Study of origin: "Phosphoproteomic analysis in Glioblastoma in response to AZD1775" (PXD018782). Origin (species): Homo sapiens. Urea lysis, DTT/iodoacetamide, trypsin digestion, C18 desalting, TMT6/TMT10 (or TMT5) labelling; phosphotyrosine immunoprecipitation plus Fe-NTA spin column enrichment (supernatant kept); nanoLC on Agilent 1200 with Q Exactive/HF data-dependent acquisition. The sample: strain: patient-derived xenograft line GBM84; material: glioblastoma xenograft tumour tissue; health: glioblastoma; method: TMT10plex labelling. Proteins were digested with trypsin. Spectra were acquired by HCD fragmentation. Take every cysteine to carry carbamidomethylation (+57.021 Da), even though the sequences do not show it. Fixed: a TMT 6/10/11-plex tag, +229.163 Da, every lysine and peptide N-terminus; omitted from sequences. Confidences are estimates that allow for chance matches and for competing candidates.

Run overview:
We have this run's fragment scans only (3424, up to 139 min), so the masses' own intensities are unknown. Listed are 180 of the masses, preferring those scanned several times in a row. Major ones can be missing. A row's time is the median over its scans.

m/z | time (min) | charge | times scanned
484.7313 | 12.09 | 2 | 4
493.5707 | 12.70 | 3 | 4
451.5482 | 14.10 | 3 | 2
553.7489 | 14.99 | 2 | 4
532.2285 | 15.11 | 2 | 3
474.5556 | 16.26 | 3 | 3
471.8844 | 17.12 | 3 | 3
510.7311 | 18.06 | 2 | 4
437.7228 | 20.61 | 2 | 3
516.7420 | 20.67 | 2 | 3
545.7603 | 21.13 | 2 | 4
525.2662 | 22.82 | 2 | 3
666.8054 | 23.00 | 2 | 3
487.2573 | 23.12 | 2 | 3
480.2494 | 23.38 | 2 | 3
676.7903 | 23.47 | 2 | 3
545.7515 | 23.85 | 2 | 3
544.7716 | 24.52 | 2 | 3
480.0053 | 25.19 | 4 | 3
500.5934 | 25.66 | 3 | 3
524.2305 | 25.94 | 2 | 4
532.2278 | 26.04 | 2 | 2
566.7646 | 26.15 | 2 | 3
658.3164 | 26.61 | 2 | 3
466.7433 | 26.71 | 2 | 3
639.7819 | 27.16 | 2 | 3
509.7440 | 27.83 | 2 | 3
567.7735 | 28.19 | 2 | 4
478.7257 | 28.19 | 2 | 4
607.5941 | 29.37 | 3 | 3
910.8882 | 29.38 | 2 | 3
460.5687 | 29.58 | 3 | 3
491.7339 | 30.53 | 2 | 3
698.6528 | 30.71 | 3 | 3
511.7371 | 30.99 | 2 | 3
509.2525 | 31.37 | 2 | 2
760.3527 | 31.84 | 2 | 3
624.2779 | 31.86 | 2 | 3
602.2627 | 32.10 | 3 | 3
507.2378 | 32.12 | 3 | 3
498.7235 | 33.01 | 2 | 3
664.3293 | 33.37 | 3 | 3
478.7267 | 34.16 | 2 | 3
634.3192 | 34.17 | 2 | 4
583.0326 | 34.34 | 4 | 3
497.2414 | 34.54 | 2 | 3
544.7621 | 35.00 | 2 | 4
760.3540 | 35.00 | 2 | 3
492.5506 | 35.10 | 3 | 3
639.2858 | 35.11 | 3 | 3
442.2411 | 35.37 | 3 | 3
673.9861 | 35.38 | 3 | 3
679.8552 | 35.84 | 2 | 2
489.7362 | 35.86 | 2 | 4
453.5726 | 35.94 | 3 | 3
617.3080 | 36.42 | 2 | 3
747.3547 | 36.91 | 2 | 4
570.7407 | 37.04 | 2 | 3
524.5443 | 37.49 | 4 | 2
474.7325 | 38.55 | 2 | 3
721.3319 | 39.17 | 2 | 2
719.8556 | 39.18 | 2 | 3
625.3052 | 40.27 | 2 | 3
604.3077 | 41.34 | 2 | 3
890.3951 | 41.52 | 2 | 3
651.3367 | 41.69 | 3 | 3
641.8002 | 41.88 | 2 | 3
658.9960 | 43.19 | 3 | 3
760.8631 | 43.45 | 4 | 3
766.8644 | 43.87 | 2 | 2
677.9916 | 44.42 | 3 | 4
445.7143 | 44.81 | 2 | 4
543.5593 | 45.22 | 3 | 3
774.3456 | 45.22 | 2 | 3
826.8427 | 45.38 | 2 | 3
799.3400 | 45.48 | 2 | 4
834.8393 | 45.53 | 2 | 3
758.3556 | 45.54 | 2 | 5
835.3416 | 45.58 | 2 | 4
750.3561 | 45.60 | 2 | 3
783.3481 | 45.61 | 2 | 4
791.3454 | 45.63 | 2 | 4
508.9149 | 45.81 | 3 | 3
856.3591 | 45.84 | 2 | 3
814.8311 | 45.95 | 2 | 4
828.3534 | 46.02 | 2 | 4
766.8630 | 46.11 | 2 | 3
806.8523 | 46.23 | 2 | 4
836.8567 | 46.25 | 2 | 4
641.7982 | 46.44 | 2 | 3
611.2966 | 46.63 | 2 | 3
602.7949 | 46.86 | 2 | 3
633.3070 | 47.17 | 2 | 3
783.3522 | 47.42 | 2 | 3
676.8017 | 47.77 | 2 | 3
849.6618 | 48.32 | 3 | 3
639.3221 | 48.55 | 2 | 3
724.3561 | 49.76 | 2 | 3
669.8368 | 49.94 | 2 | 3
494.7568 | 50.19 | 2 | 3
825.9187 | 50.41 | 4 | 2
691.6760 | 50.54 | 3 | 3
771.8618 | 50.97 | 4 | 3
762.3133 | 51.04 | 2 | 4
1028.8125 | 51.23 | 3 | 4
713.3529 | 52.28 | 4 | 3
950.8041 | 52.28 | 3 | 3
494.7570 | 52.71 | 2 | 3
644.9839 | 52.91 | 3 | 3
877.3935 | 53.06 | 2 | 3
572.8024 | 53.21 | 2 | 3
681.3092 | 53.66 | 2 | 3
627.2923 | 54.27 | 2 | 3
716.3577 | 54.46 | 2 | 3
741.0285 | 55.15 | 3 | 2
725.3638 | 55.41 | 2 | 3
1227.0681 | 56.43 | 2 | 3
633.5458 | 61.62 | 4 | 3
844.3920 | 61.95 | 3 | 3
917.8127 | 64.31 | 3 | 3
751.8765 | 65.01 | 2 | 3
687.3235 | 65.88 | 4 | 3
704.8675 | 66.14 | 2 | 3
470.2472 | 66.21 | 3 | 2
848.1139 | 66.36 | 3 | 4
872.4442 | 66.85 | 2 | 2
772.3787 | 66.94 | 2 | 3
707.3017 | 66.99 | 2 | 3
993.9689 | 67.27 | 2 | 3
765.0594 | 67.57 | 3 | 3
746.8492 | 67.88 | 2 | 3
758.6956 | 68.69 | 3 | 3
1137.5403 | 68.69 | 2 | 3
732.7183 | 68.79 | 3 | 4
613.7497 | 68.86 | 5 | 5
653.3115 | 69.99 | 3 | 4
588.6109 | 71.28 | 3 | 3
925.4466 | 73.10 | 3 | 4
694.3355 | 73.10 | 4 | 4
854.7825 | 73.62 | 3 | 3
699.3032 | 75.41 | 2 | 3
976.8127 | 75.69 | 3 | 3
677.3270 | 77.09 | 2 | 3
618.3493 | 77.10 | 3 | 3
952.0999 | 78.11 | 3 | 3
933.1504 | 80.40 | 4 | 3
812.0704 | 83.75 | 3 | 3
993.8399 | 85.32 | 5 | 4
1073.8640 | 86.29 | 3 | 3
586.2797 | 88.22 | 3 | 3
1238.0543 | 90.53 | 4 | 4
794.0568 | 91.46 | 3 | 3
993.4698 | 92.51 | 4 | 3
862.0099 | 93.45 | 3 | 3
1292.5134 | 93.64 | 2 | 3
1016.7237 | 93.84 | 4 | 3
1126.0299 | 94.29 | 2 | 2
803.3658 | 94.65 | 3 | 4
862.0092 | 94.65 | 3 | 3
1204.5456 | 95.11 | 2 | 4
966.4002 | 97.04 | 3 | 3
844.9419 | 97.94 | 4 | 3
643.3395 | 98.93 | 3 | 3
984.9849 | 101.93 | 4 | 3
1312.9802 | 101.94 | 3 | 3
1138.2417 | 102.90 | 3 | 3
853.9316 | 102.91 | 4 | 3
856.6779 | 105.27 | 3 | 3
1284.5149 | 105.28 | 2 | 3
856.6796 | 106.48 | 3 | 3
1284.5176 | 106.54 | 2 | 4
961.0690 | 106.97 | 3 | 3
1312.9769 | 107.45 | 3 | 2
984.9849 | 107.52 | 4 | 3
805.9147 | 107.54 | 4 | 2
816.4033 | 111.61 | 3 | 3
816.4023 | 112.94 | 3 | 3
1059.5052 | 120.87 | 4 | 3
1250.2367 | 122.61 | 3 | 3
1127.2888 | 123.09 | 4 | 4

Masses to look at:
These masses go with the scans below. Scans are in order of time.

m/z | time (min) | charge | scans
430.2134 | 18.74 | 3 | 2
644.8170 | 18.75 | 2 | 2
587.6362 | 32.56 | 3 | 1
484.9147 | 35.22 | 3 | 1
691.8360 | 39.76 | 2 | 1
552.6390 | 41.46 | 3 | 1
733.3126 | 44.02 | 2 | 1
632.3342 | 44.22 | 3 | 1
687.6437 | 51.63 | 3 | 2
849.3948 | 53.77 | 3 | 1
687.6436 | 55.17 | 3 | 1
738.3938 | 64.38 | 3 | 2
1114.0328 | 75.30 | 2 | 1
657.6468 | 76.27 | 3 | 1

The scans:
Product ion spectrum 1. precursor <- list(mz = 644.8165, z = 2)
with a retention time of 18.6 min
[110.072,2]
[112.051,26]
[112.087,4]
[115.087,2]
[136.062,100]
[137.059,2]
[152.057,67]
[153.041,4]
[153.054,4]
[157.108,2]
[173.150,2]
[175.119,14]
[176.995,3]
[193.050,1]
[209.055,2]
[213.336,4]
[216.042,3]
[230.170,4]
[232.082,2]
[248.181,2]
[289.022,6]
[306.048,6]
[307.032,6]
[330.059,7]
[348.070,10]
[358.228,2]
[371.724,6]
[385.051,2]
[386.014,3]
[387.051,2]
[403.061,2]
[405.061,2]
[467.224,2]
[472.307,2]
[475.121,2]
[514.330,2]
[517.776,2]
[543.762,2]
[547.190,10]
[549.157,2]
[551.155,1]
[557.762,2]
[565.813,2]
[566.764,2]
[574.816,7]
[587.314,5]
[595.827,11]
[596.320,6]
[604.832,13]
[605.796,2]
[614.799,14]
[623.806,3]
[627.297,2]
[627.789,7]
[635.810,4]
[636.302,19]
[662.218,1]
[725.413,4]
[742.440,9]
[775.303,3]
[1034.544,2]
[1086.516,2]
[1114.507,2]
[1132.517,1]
Peak annotations:
mz,ion
175.119,y1
547.190,y3
662.218,y4
775.303,y5
358.228,b1
514.330,b2
742.440,b4
371.724,b4++
1114.507,b6
557.762,b6++
157.108,y1-H2O
725.413,b4-NH3
1086.516,a6
595.827,prec-H3PO4++
635.810,prec-H2O++
636.302,prec-NH3++
112.087,imm R-NH3
216.042,imm Y(ph)
230.170,tag ion
Peptide call: QRLDY[Phospho]ER (98%)

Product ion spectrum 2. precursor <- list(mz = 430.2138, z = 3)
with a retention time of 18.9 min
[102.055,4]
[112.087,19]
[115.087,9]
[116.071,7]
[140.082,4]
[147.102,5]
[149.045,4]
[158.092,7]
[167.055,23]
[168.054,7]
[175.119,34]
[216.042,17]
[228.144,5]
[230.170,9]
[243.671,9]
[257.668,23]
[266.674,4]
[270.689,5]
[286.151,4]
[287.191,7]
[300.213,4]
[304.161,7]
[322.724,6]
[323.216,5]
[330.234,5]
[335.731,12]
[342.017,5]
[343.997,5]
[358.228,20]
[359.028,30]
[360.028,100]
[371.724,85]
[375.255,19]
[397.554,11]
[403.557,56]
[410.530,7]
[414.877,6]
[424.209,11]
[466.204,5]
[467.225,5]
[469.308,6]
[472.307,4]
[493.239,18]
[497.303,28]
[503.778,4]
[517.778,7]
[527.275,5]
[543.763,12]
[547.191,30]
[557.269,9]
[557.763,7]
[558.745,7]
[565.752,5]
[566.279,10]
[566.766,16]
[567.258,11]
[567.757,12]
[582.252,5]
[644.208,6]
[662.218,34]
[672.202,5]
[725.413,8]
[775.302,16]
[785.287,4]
The same neutral mass as scan 1, in a different charge state and at about the same time. Recurring here: scan 1's b1, b4++, b6++, y1, y3, y4 and y5.
Peak annotations:
mz,ion
175.119,y1
304.161,y2
547.191,y3
662.218,y4
775.302,y5
466.204,y6++
358.228,b1
257.668,b2++
371.724,b4++
493.239,b5++
557.763,b6++
158.092,y1-NH3
286.151,y2-H2O
644.208,y4-H2O
497.303,b2-NH3
725.413,b4-NH3
330.234,a1
397.554,prec-H3PO4+++
424.209,prec-H2O+++
102.055,imm E
112.087,imm R-NH3
216.042,imm Y(ph)
230.170,tag ion
Peptide call: QRLDY[Phospho]ER (99%)

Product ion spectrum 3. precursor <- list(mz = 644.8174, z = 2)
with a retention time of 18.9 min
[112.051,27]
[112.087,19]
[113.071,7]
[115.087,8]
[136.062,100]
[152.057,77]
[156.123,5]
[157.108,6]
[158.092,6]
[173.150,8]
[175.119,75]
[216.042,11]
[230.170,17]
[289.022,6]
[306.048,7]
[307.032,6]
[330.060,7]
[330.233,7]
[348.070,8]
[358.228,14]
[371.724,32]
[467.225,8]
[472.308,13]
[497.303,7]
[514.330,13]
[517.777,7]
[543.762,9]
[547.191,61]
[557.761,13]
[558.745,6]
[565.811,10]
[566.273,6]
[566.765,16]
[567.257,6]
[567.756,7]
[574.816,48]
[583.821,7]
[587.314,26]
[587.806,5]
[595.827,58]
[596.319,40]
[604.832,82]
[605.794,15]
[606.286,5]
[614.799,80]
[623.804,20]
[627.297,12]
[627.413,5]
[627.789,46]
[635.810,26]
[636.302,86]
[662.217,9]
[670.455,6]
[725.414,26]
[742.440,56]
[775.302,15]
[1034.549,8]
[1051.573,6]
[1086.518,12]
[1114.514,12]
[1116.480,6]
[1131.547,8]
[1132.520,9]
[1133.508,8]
The same neutral mass as scan 2, in a different charge state and at about the same time. Recurring here: scan 2's b1, b4++, b6++, y1, y3, y4 and y5.
Peak annotations:
mz,ion
175.119,y1
547.191,y3
662.217,y4
775.302,y5
358.228,b1
514.330,b2
627.413,b3
742.440,b4
371.724,b4++
1114.514,b6
557.761,b6++
157.108,y1-H2O
158.092,y1-NH3
497.303,b2-NH3
725.414,b4-NH3
330.233,a1
1086.518,a6
595.827,prec-H3PO4++
635.810,prec-H2O++
636.302,prec-NH3++
112.087,imm R-NH3
216.042,imm Y(ph)
230.170,tag ion
Peptide call: QRLDY[Phospho]ER (99%)

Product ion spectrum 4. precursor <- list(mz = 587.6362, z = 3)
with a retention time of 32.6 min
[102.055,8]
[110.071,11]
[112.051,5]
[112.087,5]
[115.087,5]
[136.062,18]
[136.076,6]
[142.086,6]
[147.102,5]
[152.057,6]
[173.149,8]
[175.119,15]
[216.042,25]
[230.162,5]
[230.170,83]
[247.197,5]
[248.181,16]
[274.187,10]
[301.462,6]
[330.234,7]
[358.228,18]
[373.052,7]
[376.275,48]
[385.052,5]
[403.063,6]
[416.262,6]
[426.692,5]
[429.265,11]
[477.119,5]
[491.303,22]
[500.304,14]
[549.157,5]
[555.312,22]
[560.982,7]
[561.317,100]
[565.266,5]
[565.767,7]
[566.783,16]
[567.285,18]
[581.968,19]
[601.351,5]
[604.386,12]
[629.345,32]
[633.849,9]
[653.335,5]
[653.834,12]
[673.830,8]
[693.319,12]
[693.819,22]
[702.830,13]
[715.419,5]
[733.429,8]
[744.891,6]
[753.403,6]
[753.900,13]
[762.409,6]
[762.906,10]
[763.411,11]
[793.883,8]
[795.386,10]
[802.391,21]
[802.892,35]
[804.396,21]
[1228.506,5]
Peak annotations:
mz,ion
376.275,y1
491.303,y2
604.386,y3
733.429,y4
566.783,y6++
358.228,b1
429.265,b2
500.304,b3
629.345,b4
693.319,b9++
715.419,y4-H2O
330.234,a1
601.351,a4
102.055,imm E
112.087,imm R-NH3
136.076,imm Y
216.042,imm Y(ph)
230.170,tag ion
567.285,y6++ 13C
Peptide call: QAAEY[Phospho]REIDK (99%)

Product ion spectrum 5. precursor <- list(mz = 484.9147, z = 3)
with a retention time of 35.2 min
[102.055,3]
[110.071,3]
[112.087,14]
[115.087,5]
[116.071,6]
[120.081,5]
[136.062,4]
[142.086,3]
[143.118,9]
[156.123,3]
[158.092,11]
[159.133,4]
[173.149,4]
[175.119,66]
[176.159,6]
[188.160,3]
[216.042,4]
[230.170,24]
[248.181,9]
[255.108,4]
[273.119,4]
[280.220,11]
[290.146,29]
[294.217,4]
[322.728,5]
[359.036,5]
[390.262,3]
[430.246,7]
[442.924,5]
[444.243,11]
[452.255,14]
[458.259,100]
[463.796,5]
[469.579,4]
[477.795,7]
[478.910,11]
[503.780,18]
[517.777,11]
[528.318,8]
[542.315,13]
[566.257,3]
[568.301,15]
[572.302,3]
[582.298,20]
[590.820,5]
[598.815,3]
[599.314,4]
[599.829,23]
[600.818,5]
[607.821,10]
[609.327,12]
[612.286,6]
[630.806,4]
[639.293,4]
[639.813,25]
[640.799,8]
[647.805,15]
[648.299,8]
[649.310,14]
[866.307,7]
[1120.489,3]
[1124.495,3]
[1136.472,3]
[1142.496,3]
Peak annotations:
mz,ion
175.119,y1
290.146,y2
566.257,y4
866.307,y6
294.217,b1++
322.728,b2++
444.243,b3++
517.777,b4++
582.298,b5++
639.813,b6++
158.092,y1-NH3
273.119,y2-NH3
630.806,b6-H2O++
452.255,prec-H3PO4+++
478.910,prec-H2O+++
102.055,imm E
112.087,imm R-NH3
120.081,imm F
216.042,imm Y(ph)
230.170,tag ion
Peptide call: KGY[Phospho]FEDR (99%)

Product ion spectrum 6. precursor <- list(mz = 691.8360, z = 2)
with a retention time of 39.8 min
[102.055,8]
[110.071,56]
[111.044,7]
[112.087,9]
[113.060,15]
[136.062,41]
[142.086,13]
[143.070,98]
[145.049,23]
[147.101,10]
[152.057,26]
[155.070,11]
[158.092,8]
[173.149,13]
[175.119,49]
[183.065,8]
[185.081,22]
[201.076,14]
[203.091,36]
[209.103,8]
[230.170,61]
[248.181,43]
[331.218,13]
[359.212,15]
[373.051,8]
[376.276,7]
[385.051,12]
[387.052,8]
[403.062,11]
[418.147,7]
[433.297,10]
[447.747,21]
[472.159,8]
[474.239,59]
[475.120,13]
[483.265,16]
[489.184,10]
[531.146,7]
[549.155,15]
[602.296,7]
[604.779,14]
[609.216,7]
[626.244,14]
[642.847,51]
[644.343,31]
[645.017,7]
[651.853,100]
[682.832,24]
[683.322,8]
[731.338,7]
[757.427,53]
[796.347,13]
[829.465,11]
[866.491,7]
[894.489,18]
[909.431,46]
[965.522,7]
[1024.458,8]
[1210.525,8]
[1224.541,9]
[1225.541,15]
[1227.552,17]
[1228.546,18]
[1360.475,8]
Peak annotations:
mz,ion
175.119,y1
418.147,y2
489.184,y3
626.244,y4
796.347,y6
909.431,y7
1024.458,y8
359.212,b1
474.239,b2
644.343,b4
757.427,b5
894.489,b6
447.747,b6++
965.522,b7
483.265,b7++
604.779,b8++
158.092,y1-NH3
472.159,y3-NH3
609.216,y4-NH3
331.218,a1
866.491,a6
642.847,prec-H3PO4++
682.832,prec-H2O++
683.322,prec-NH3++
209.103,int. HA
102.055,imm E
110.071,imm H
112.087,imm R-NH3
230.170,tag ion
Peptide call: EDLGLHAY[Phospho]R (99%)

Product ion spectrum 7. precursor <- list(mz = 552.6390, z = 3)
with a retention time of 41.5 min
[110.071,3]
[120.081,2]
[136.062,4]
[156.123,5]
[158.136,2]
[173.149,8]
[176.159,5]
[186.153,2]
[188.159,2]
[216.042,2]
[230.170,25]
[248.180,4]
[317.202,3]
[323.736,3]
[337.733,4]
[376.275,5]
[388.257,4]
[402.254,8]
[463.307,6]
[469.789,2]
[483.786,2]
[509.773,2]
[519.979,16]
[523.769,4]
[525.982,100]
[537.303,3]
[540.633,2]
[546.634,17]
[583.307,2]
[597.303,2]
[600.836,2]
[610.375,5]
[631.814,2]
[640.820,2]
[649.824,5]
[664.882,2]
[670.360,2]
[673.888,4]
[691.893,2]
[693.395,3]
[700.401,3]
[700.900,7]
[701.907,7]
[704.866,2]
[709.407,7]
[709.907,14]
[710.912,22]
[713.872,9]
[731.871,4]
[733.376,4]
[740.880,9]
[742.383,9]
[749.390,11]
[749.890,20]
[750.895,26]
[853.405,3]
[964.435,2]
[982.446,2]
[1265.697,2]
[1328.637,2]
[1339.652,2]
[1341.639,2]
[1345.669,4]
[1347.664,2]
Peak annotations:
mz,ion
376.275,y1
463.307,y2
610.375,y3
853.405,y4
982.446,y5
670.360,y6++
317.202,b1
337.733,b2++
402.254,b3++
523.769,b4++
597.303,b5++
640.820,b6++
964.435,y5-H2O
631.814,b6-H2O++
519.979,prec-H3PO4+++
546.634,prec-H2O+++
120.081,imm F
216.042,imm Y(ph)
230.170,tag ion
Peptide call: SKEY[Phospho]FSK (99%)

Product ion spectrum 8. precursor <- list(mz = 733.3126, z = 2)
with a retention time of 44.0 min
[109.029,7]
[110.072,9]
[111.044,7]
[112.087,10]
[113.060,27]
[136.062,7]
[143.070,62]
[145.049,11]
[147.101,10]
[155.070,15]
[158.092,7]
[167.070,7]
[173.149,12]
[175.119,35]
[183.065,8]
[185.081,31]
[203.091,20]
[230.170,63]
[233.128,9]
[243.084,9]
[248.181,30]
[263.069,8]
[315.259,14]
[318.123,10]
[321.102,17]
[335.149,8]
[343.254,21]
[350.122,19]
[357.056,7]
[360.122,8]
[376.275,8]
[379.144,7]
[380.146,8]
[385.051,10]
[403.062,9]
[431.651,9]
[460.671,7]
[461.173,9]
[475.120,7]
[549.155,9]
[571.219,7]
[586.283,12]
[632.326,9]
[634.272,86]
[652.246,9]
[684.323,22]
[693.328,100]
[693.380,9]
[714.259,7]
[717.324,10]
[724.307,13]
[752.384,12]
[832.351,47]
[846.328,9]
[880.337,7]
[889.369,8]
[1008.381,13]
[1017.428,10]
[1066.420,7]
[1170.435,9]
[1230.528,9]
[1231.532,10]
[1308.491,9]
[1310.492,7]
Peak annotations:
mz,ion
175.119,y1
335.149,y2
634.272,y5
880.337,y7
343.254,b1
586.283,b2
717.324,b3
832.351,b4
889.369,b5
1017.428,b6
158.092,y1-NH3
318.123,y2-NH3
315.259,a1
684.323,prec-H3PO4++
724.307,prec-H2O++
112.087,imm R-NH3
230.170,tag ion
Peptide call: LY[Phospho]MDGQNCR (99%)

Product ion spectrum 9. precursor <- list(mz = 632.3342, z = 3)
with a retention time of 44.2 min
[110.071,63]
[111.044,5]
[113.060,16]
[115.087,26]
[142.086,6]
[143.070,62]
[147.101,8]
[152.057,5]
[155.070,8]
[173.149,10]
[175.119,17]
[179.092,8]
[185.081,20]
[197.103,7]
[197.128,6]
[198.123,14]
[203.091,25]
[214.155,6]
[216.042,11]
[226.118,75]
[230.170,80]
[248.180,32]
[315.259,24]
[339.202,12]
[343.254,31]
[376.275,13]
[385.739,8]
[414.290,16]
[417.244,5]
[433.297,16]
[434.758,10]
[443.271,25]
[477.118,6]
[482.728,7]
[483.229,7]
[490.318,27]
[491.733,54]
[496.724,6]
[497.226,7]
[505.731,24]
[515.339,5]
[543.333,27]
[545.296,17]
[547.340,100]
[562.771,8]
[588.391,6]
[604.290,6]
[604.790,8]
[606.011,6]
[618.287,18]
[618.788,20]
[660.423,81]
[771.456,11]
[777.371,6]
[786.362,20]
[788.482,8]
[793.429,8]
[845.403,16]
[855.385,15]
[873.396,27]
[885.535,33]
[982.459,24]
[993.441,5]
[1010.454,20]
Peak annotations:
mz,ion
376.275,y1
433.297,y2
490.318,y3
547.340,y4
660.423,y5
788.482,y6
885.535,y7
443.271,y7++
343.254,b1
414.290,b2
543.333,b3
786.362,b4
873.396,b5
1010.454,b6
505.731,b6++
618.287,b8++
771.456,y6-NH3
434.758,y7-NH3++
855.385,b5-H2O
496.724,b6-H2O++
315.259,a1
515.339,a3
845.403,a5
982.459,a6
198.123,int. PQ-CO
226.118,int. PQ
339.202,int. PQL
110.071,imm H
216.042,imm Y(ph)
230.170,tag ion
618.788,b8++ 13C
Peptide call: IAEY[Phospho]SHPQLGGGK (99%)

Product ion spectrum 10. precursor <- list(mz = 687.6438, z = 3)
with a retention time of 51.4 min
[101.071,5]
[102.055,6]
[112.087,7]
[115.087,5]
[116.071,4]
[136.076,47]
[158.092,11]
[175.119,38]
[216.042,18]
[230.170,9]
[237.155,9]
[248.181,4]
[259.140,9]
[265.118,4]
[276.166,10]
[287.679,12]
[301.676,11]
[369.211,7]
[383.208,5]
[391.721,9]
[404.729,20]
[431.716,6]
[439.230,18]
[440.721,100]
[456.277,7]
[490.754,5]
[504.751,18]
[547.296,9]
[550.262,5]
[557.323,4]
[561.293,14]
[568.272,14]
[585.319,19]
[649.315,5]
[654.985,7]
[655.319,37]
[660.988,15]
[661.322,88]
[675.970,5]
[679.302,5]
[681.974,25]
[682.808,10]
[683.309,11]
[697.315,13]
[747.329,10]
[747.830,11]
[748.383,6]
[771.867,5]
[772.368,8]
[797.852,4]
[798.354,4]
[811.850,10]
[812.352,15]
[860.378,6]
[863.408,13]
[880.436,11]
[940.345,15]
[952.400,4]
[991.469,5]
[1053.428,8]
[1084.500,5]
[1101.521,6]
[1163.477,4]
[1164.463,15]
Peak annotations:
mz,ion
175.119,y1
276.166,y2
439.230,y3
568.272,y4
697.315,y5
940.345,y6
1053.428,y7
237.155,b2++
301.676,b3++
383.208,b4++
880.436,b5
440.721,b5++
504.751,b6++
561.293,b7++
682.808,b8++
747.329,b9++
811.850,b10++
158.092,y1-NH3
259.140,y2-NH3
550.262,y4-H2O
679.302,y5-H2O
1163.477,y8-H2O
1164.463,y8-NH3
456.277,b2-NH3
585.319,b3-NH3
748.383,b4-NH3
863.408,b5-NH3
431.716,b5-H2O++
991.469,b6-NH3
654.985,prec-H3PO4+++
681.974,prec-NH3+++
265.118,int. YT
101.071,imm Q
102.055,imm E
112.087,imm R-NH3
136.076,imm Y
216.042,imm Y(ph)
230.170,tag ion
683.309,b8++ 13C
747.830,b9++ 13C
812.352,b10++ 13C
Peptide call: SREYDQLY[Phospho]EEYTR (99%)

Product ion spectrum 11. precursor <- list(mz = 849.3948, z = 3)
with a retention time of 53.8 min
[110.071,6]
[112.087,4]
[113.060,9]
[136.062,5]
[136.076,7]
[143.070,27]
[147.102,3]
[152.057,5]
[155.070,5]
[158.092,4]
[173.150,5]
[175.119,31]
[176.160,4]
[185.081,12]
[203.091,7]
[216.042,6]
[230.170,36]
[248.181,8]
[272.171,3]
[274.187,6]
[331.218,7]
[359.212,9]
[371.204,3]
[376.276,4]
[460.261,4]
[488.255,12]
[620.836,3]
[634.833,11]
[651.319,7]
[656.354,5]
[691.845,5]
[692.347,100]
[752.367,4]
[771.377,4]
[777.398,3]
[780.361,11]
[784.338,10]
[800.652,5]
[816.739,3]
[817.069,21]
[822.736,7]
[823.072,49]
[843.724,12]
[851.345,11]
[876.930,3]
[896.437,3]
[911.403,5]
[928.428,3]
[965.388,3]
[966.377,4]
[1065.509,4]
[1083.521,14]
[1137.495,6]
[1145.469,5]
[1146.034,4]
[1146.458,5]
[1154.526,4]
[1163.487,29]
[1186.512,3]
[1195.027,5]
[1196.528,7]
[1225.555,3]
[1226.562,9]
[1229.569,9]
Peak annotations:
mz,ion
175.119,y1
274.187,y2
851.345,y6
965.388,y7
1163.487,y9
359.212,b1
488.255,b2
651.319,b3
780.361,b4
911.403,b5
634.833,b6++
692.347,b7++
876.930,b11++
158.092,y1-NH3
371.204,y3-NH3
1145.469,y9-H2O
1146.458,y9-NH3
331.218,a1
460.261,a2
752.367,a4
816.739,prec-H3PO4+++
843.724,prec-NH3+++
112.087,imm R-NH3
136.076,imm Y
216.042,imm Y(ph)
230.170,tag ion
Peptide call: EEYEMKDPTNGY[Phospho]YNVR (55%) / EEYEMKDPTNGYY[Phospho]NVR (45%)
Too few site-determining ions to place the modification firmly.

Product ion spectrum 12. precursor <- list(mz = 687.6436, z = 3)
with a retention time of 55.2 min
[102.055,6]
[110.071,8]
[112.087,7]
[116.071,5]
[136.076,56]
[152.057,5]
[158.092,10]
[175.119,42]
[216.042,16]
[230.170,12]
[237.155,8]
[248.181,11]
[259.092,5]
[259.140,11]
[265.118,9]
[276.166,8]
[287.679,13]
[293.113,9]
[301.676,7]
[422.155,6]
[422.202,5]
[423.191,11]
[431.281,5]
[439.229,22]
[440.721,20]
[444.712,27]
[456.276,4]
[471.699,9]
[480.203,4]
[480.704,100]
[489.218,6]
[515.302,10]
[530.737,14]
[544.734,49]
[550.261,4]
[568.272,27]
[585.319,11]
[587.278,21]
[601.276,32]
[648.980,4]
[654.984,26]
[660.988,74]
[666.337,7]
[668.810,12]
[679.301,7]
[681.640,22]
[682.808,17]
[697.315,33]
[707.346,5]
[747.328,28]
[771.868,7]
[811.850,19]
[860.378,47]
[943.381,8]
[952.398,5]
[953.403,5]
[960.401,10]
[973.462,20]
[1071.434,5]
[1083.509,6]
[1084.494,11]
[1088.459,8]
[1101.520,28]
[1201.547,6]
The same precursor as scan 10, but 4 min later. A modification may sit on another residue here, which would move the fragments between the two sites. Shared peaks include scan 10's b8++, b9++, b10++, y1, y2, y3, y4 and y5.
Peak annotations:
mz,ion
175.119,y1
276.166,y2
439.229,y3
568.272,y4
697.315,y5
860.378,y6
973.462,y7
1101.520,y8
237.155,b2++
301.676,b3++
423.191,b4++
960.401,b5
480.704,b5++
1088.459,b6
544.734,b6++
1201.547,b7
601.276,b7++
682.808,b8++
747.328,b9++
811.850,b10++
158.092,y1-NH3
259.140,y2-NH3
422.202,y3-NH3
550.261,y4-H2O
679.301,y5-H2O
1083.509,y8-H2O
1084.494,y8-NH3
456.276,b2-NH3
585.319,b3-NH3
943.381,b5-NH3
471.699,b5-H2O++
1071.434,b6-NH3
654.984,prec-H3PO4+++
681.640,prec-H2O+++
259.092,int. EE
265.118,int. YT
293.113,int. YE
422.155,int. YEE
102.055,imm E
112.087,imm R-NH3
136.076,imm Y
216.042,imm Y(ph)
230.170,tag ion
Peptide call: SREY[Phospho]DQLYEEYTR (99%)

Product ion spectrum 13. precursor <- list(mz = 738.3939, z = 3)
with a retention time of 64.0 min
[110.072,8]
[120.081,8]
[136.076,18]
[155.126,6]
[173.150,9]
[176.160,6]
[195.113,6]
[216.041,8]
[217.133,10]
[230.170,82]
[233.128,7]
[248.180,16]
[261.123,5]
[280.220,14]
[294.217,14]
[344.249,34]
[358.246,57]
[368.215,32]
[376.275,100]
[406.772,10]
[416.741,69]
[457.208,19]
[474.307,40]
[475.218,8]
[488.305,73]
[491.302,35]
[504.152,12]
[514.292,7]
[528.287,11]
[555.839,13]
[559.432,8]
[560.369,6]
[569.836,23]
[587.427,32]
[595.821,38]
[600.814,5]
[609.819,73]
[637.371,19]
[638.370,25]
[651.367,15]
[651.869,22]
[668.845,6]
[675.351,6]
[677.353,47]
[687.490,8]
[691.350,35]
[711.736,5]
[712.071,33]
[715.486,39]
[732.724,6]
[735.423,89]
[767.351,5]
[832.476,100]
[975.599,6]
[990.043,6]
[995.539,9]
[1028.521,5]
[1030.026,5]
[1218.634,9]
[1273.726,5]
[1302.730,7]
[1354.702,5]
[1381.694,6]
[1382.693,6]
Peak annotations:
mz,ion
376.275,y1
491.302,y2
638.370,y3
735.423,y4
368.215,y4++
832.476,y5
416.741,y5++
995.539,y6
587.427,b1
294.217,b1++
715.486,b2
358.246,b2++
406.772,b3++
975.599,b4
488.305,b4++
1218.634,b5
609.819,b5++
1381.694,b6
691.350,b6++
600.814,b5-H2O++
559.432,a1
687.490,a2
732.724,prec-NH3+++
195.113,int. PP
233.128,int. PY-CO
261.123,int. PY
457.208,int. PPFD
504.152,int. PYY[Phospho]
120.081,imm F
136.076,imm Y
216.041,imm Y(ph)
230.170,tag ion
1382.693,b6 13C
Peptide call: KQPYY[Phospho]YPPFDK (95%) / KQPY[Phospho]YYPPFDK (5%)
Too few site-determining ions to place the modification firmly.

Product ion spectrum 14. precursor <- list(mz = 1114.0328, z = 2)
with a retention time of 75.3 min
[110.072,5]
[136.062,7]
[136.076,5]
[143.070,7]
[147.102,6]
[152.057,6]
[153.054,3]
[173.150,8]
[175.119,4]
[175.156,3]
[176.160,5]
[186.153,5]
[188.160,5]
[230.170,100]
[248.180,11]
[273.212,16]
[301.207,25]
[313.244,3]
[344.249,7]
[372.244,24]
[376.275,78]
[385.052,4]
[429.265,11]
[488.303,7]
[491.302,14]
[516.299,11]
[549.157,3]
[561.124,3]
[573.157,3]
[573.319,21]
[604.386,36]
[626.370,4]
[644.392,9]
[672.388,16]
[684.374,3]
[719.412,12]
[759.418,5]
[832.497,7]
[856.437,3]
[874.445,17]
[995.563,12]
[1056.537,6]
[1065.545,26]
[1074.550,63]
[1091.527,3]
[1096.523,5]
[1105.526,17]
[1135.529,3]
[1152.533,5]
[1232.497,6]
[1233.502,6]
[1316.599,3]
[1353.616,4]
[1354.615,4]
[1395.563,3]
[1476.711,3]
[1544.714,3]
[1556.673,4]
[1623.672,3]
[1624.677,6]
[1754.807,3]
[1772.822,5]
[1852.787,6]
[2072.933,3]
Peak annotations:
mz,ion
376.275,y1
491.302,y2
604.386,y3
719.412,y4
832.497,y5
995.563,y6
1353.616,y8
301.207,b1
372.244,b2
429.265,b3
516.299,b4
573.319,b5
672.388,b6
759.418,b7
874.445,b8
1232.497,b10
1395.563,b11
1623.672,b13
856.437,b8-H2O
273.212,a1
344.249,a2
488.303,a4
644.392,a6
1105.526,prec-NH3++
561.124,int. SDY[Phospho]D
136.076,imm Y
230.170,tag ion
1233.502,b10 13C
1354.615,y8 13C
Peptide call: AAGSGVSDY[Phospho]DYLDLDK (98%)

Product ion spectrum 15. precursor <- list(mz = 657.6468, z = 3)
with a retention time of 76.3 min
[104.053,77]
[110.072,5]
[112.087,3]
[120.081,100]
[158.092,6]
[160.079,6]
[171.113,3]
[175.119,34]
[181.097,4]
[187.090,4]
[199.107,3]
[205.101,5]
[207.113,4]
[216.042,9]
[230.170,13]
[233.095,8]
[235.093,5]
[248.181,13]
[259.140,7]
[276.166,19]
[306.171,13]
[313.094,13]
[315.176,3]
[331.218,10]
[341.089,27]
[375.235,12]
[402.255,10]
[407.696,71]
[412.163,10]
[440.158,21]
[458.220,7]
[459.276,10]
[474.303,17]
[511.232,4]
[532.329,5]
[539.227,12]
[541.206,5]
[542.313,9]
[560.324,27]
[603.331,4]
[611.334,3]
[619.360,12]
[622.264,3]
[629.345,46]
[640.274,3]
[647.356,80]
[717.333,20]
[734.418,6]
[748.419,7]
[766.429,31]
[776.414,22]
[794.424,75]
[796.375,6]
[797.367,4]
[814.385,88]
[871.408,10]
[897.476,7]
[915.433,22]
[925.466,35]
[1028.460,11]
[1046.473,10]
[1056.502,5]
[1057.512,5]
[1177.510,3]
Peak annotations:
mz,ion
175.119,y1
276.166,y2
375.235,y3
474.303,y4
717.333,y5
814.385,y6
407.696,y6++
915.433,y7
458.220,y7++
1046.473,y8
1177.510,y9
331.218,b1
402.255,b2
459.276,b3
560.324,b4
647.356,b5
794.424,b6
925.466,b7
1056.502,b8
158.092,y1-NH3
259.140,y2-NH3
796.375,y6-H2O
1028.460,y8-H2O
542.313,b4-H2O
629.345,b5-H2O
776.414,b6-H2O
532.329,a4
619.360,a5
766.429,a6
171.113,int. TP-CO
181.097,int. TP-H2O
199.107,int. TP
205.101,int. MT-CO
233.095,int. MT
313.094,int. PY[Phospho]-CO
341.089,int. PY[Phospho]
440.158,int. PY[Phospho]V
539.227,int. PY[Phospho]VV
541.206,int. TPY[Phospho]V
640.274,int. PY[Phospho]VVT
104.053,imm M
112.087,imm R-NH3
120.081,imm F
216.042,imm Y(ph)
230.170,tag ion
1057.512,b8 13C
Peptide call: TAGTSFMMTPY[Phospho]VVTR (99%)

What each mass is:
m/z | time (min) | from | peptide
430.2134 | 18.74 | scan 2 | QRLDY[Phospho]ER
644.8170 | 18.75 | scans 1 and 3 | QRLDY[Phospho]ER
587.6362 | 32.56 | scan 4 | QAAEY[Phospho]REIDK
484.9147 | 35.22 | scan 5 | KGY[Phospho]FEDR
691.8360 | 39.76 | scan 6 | EDLGLHAY[Phospho]R
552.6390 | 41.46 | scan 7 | SKEY[Phospho]FSK
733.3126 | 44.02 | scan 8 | LY[Phospho]MDGQNCR
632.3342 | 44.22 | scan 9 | IAEY[Phospho]SHPQLGGGK
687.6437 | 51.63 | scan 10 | SREYDQLY[Phospho]EEYTR
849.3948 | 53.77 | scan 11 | EEYEMKDPTNGY[Phospho]YNVR (site uncertain)
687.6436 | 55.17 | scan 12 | SREY[Phospho]DQLYEEYTR
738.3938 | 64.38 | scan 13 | KQPYY[Phospho]YPPFDK (site uncertain)
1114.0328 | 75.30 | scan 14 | AAGSGVSDY[Phospho]DYLDLDK
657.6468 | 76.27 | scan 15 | TAGTSFMMTPY[Phospho]VVTR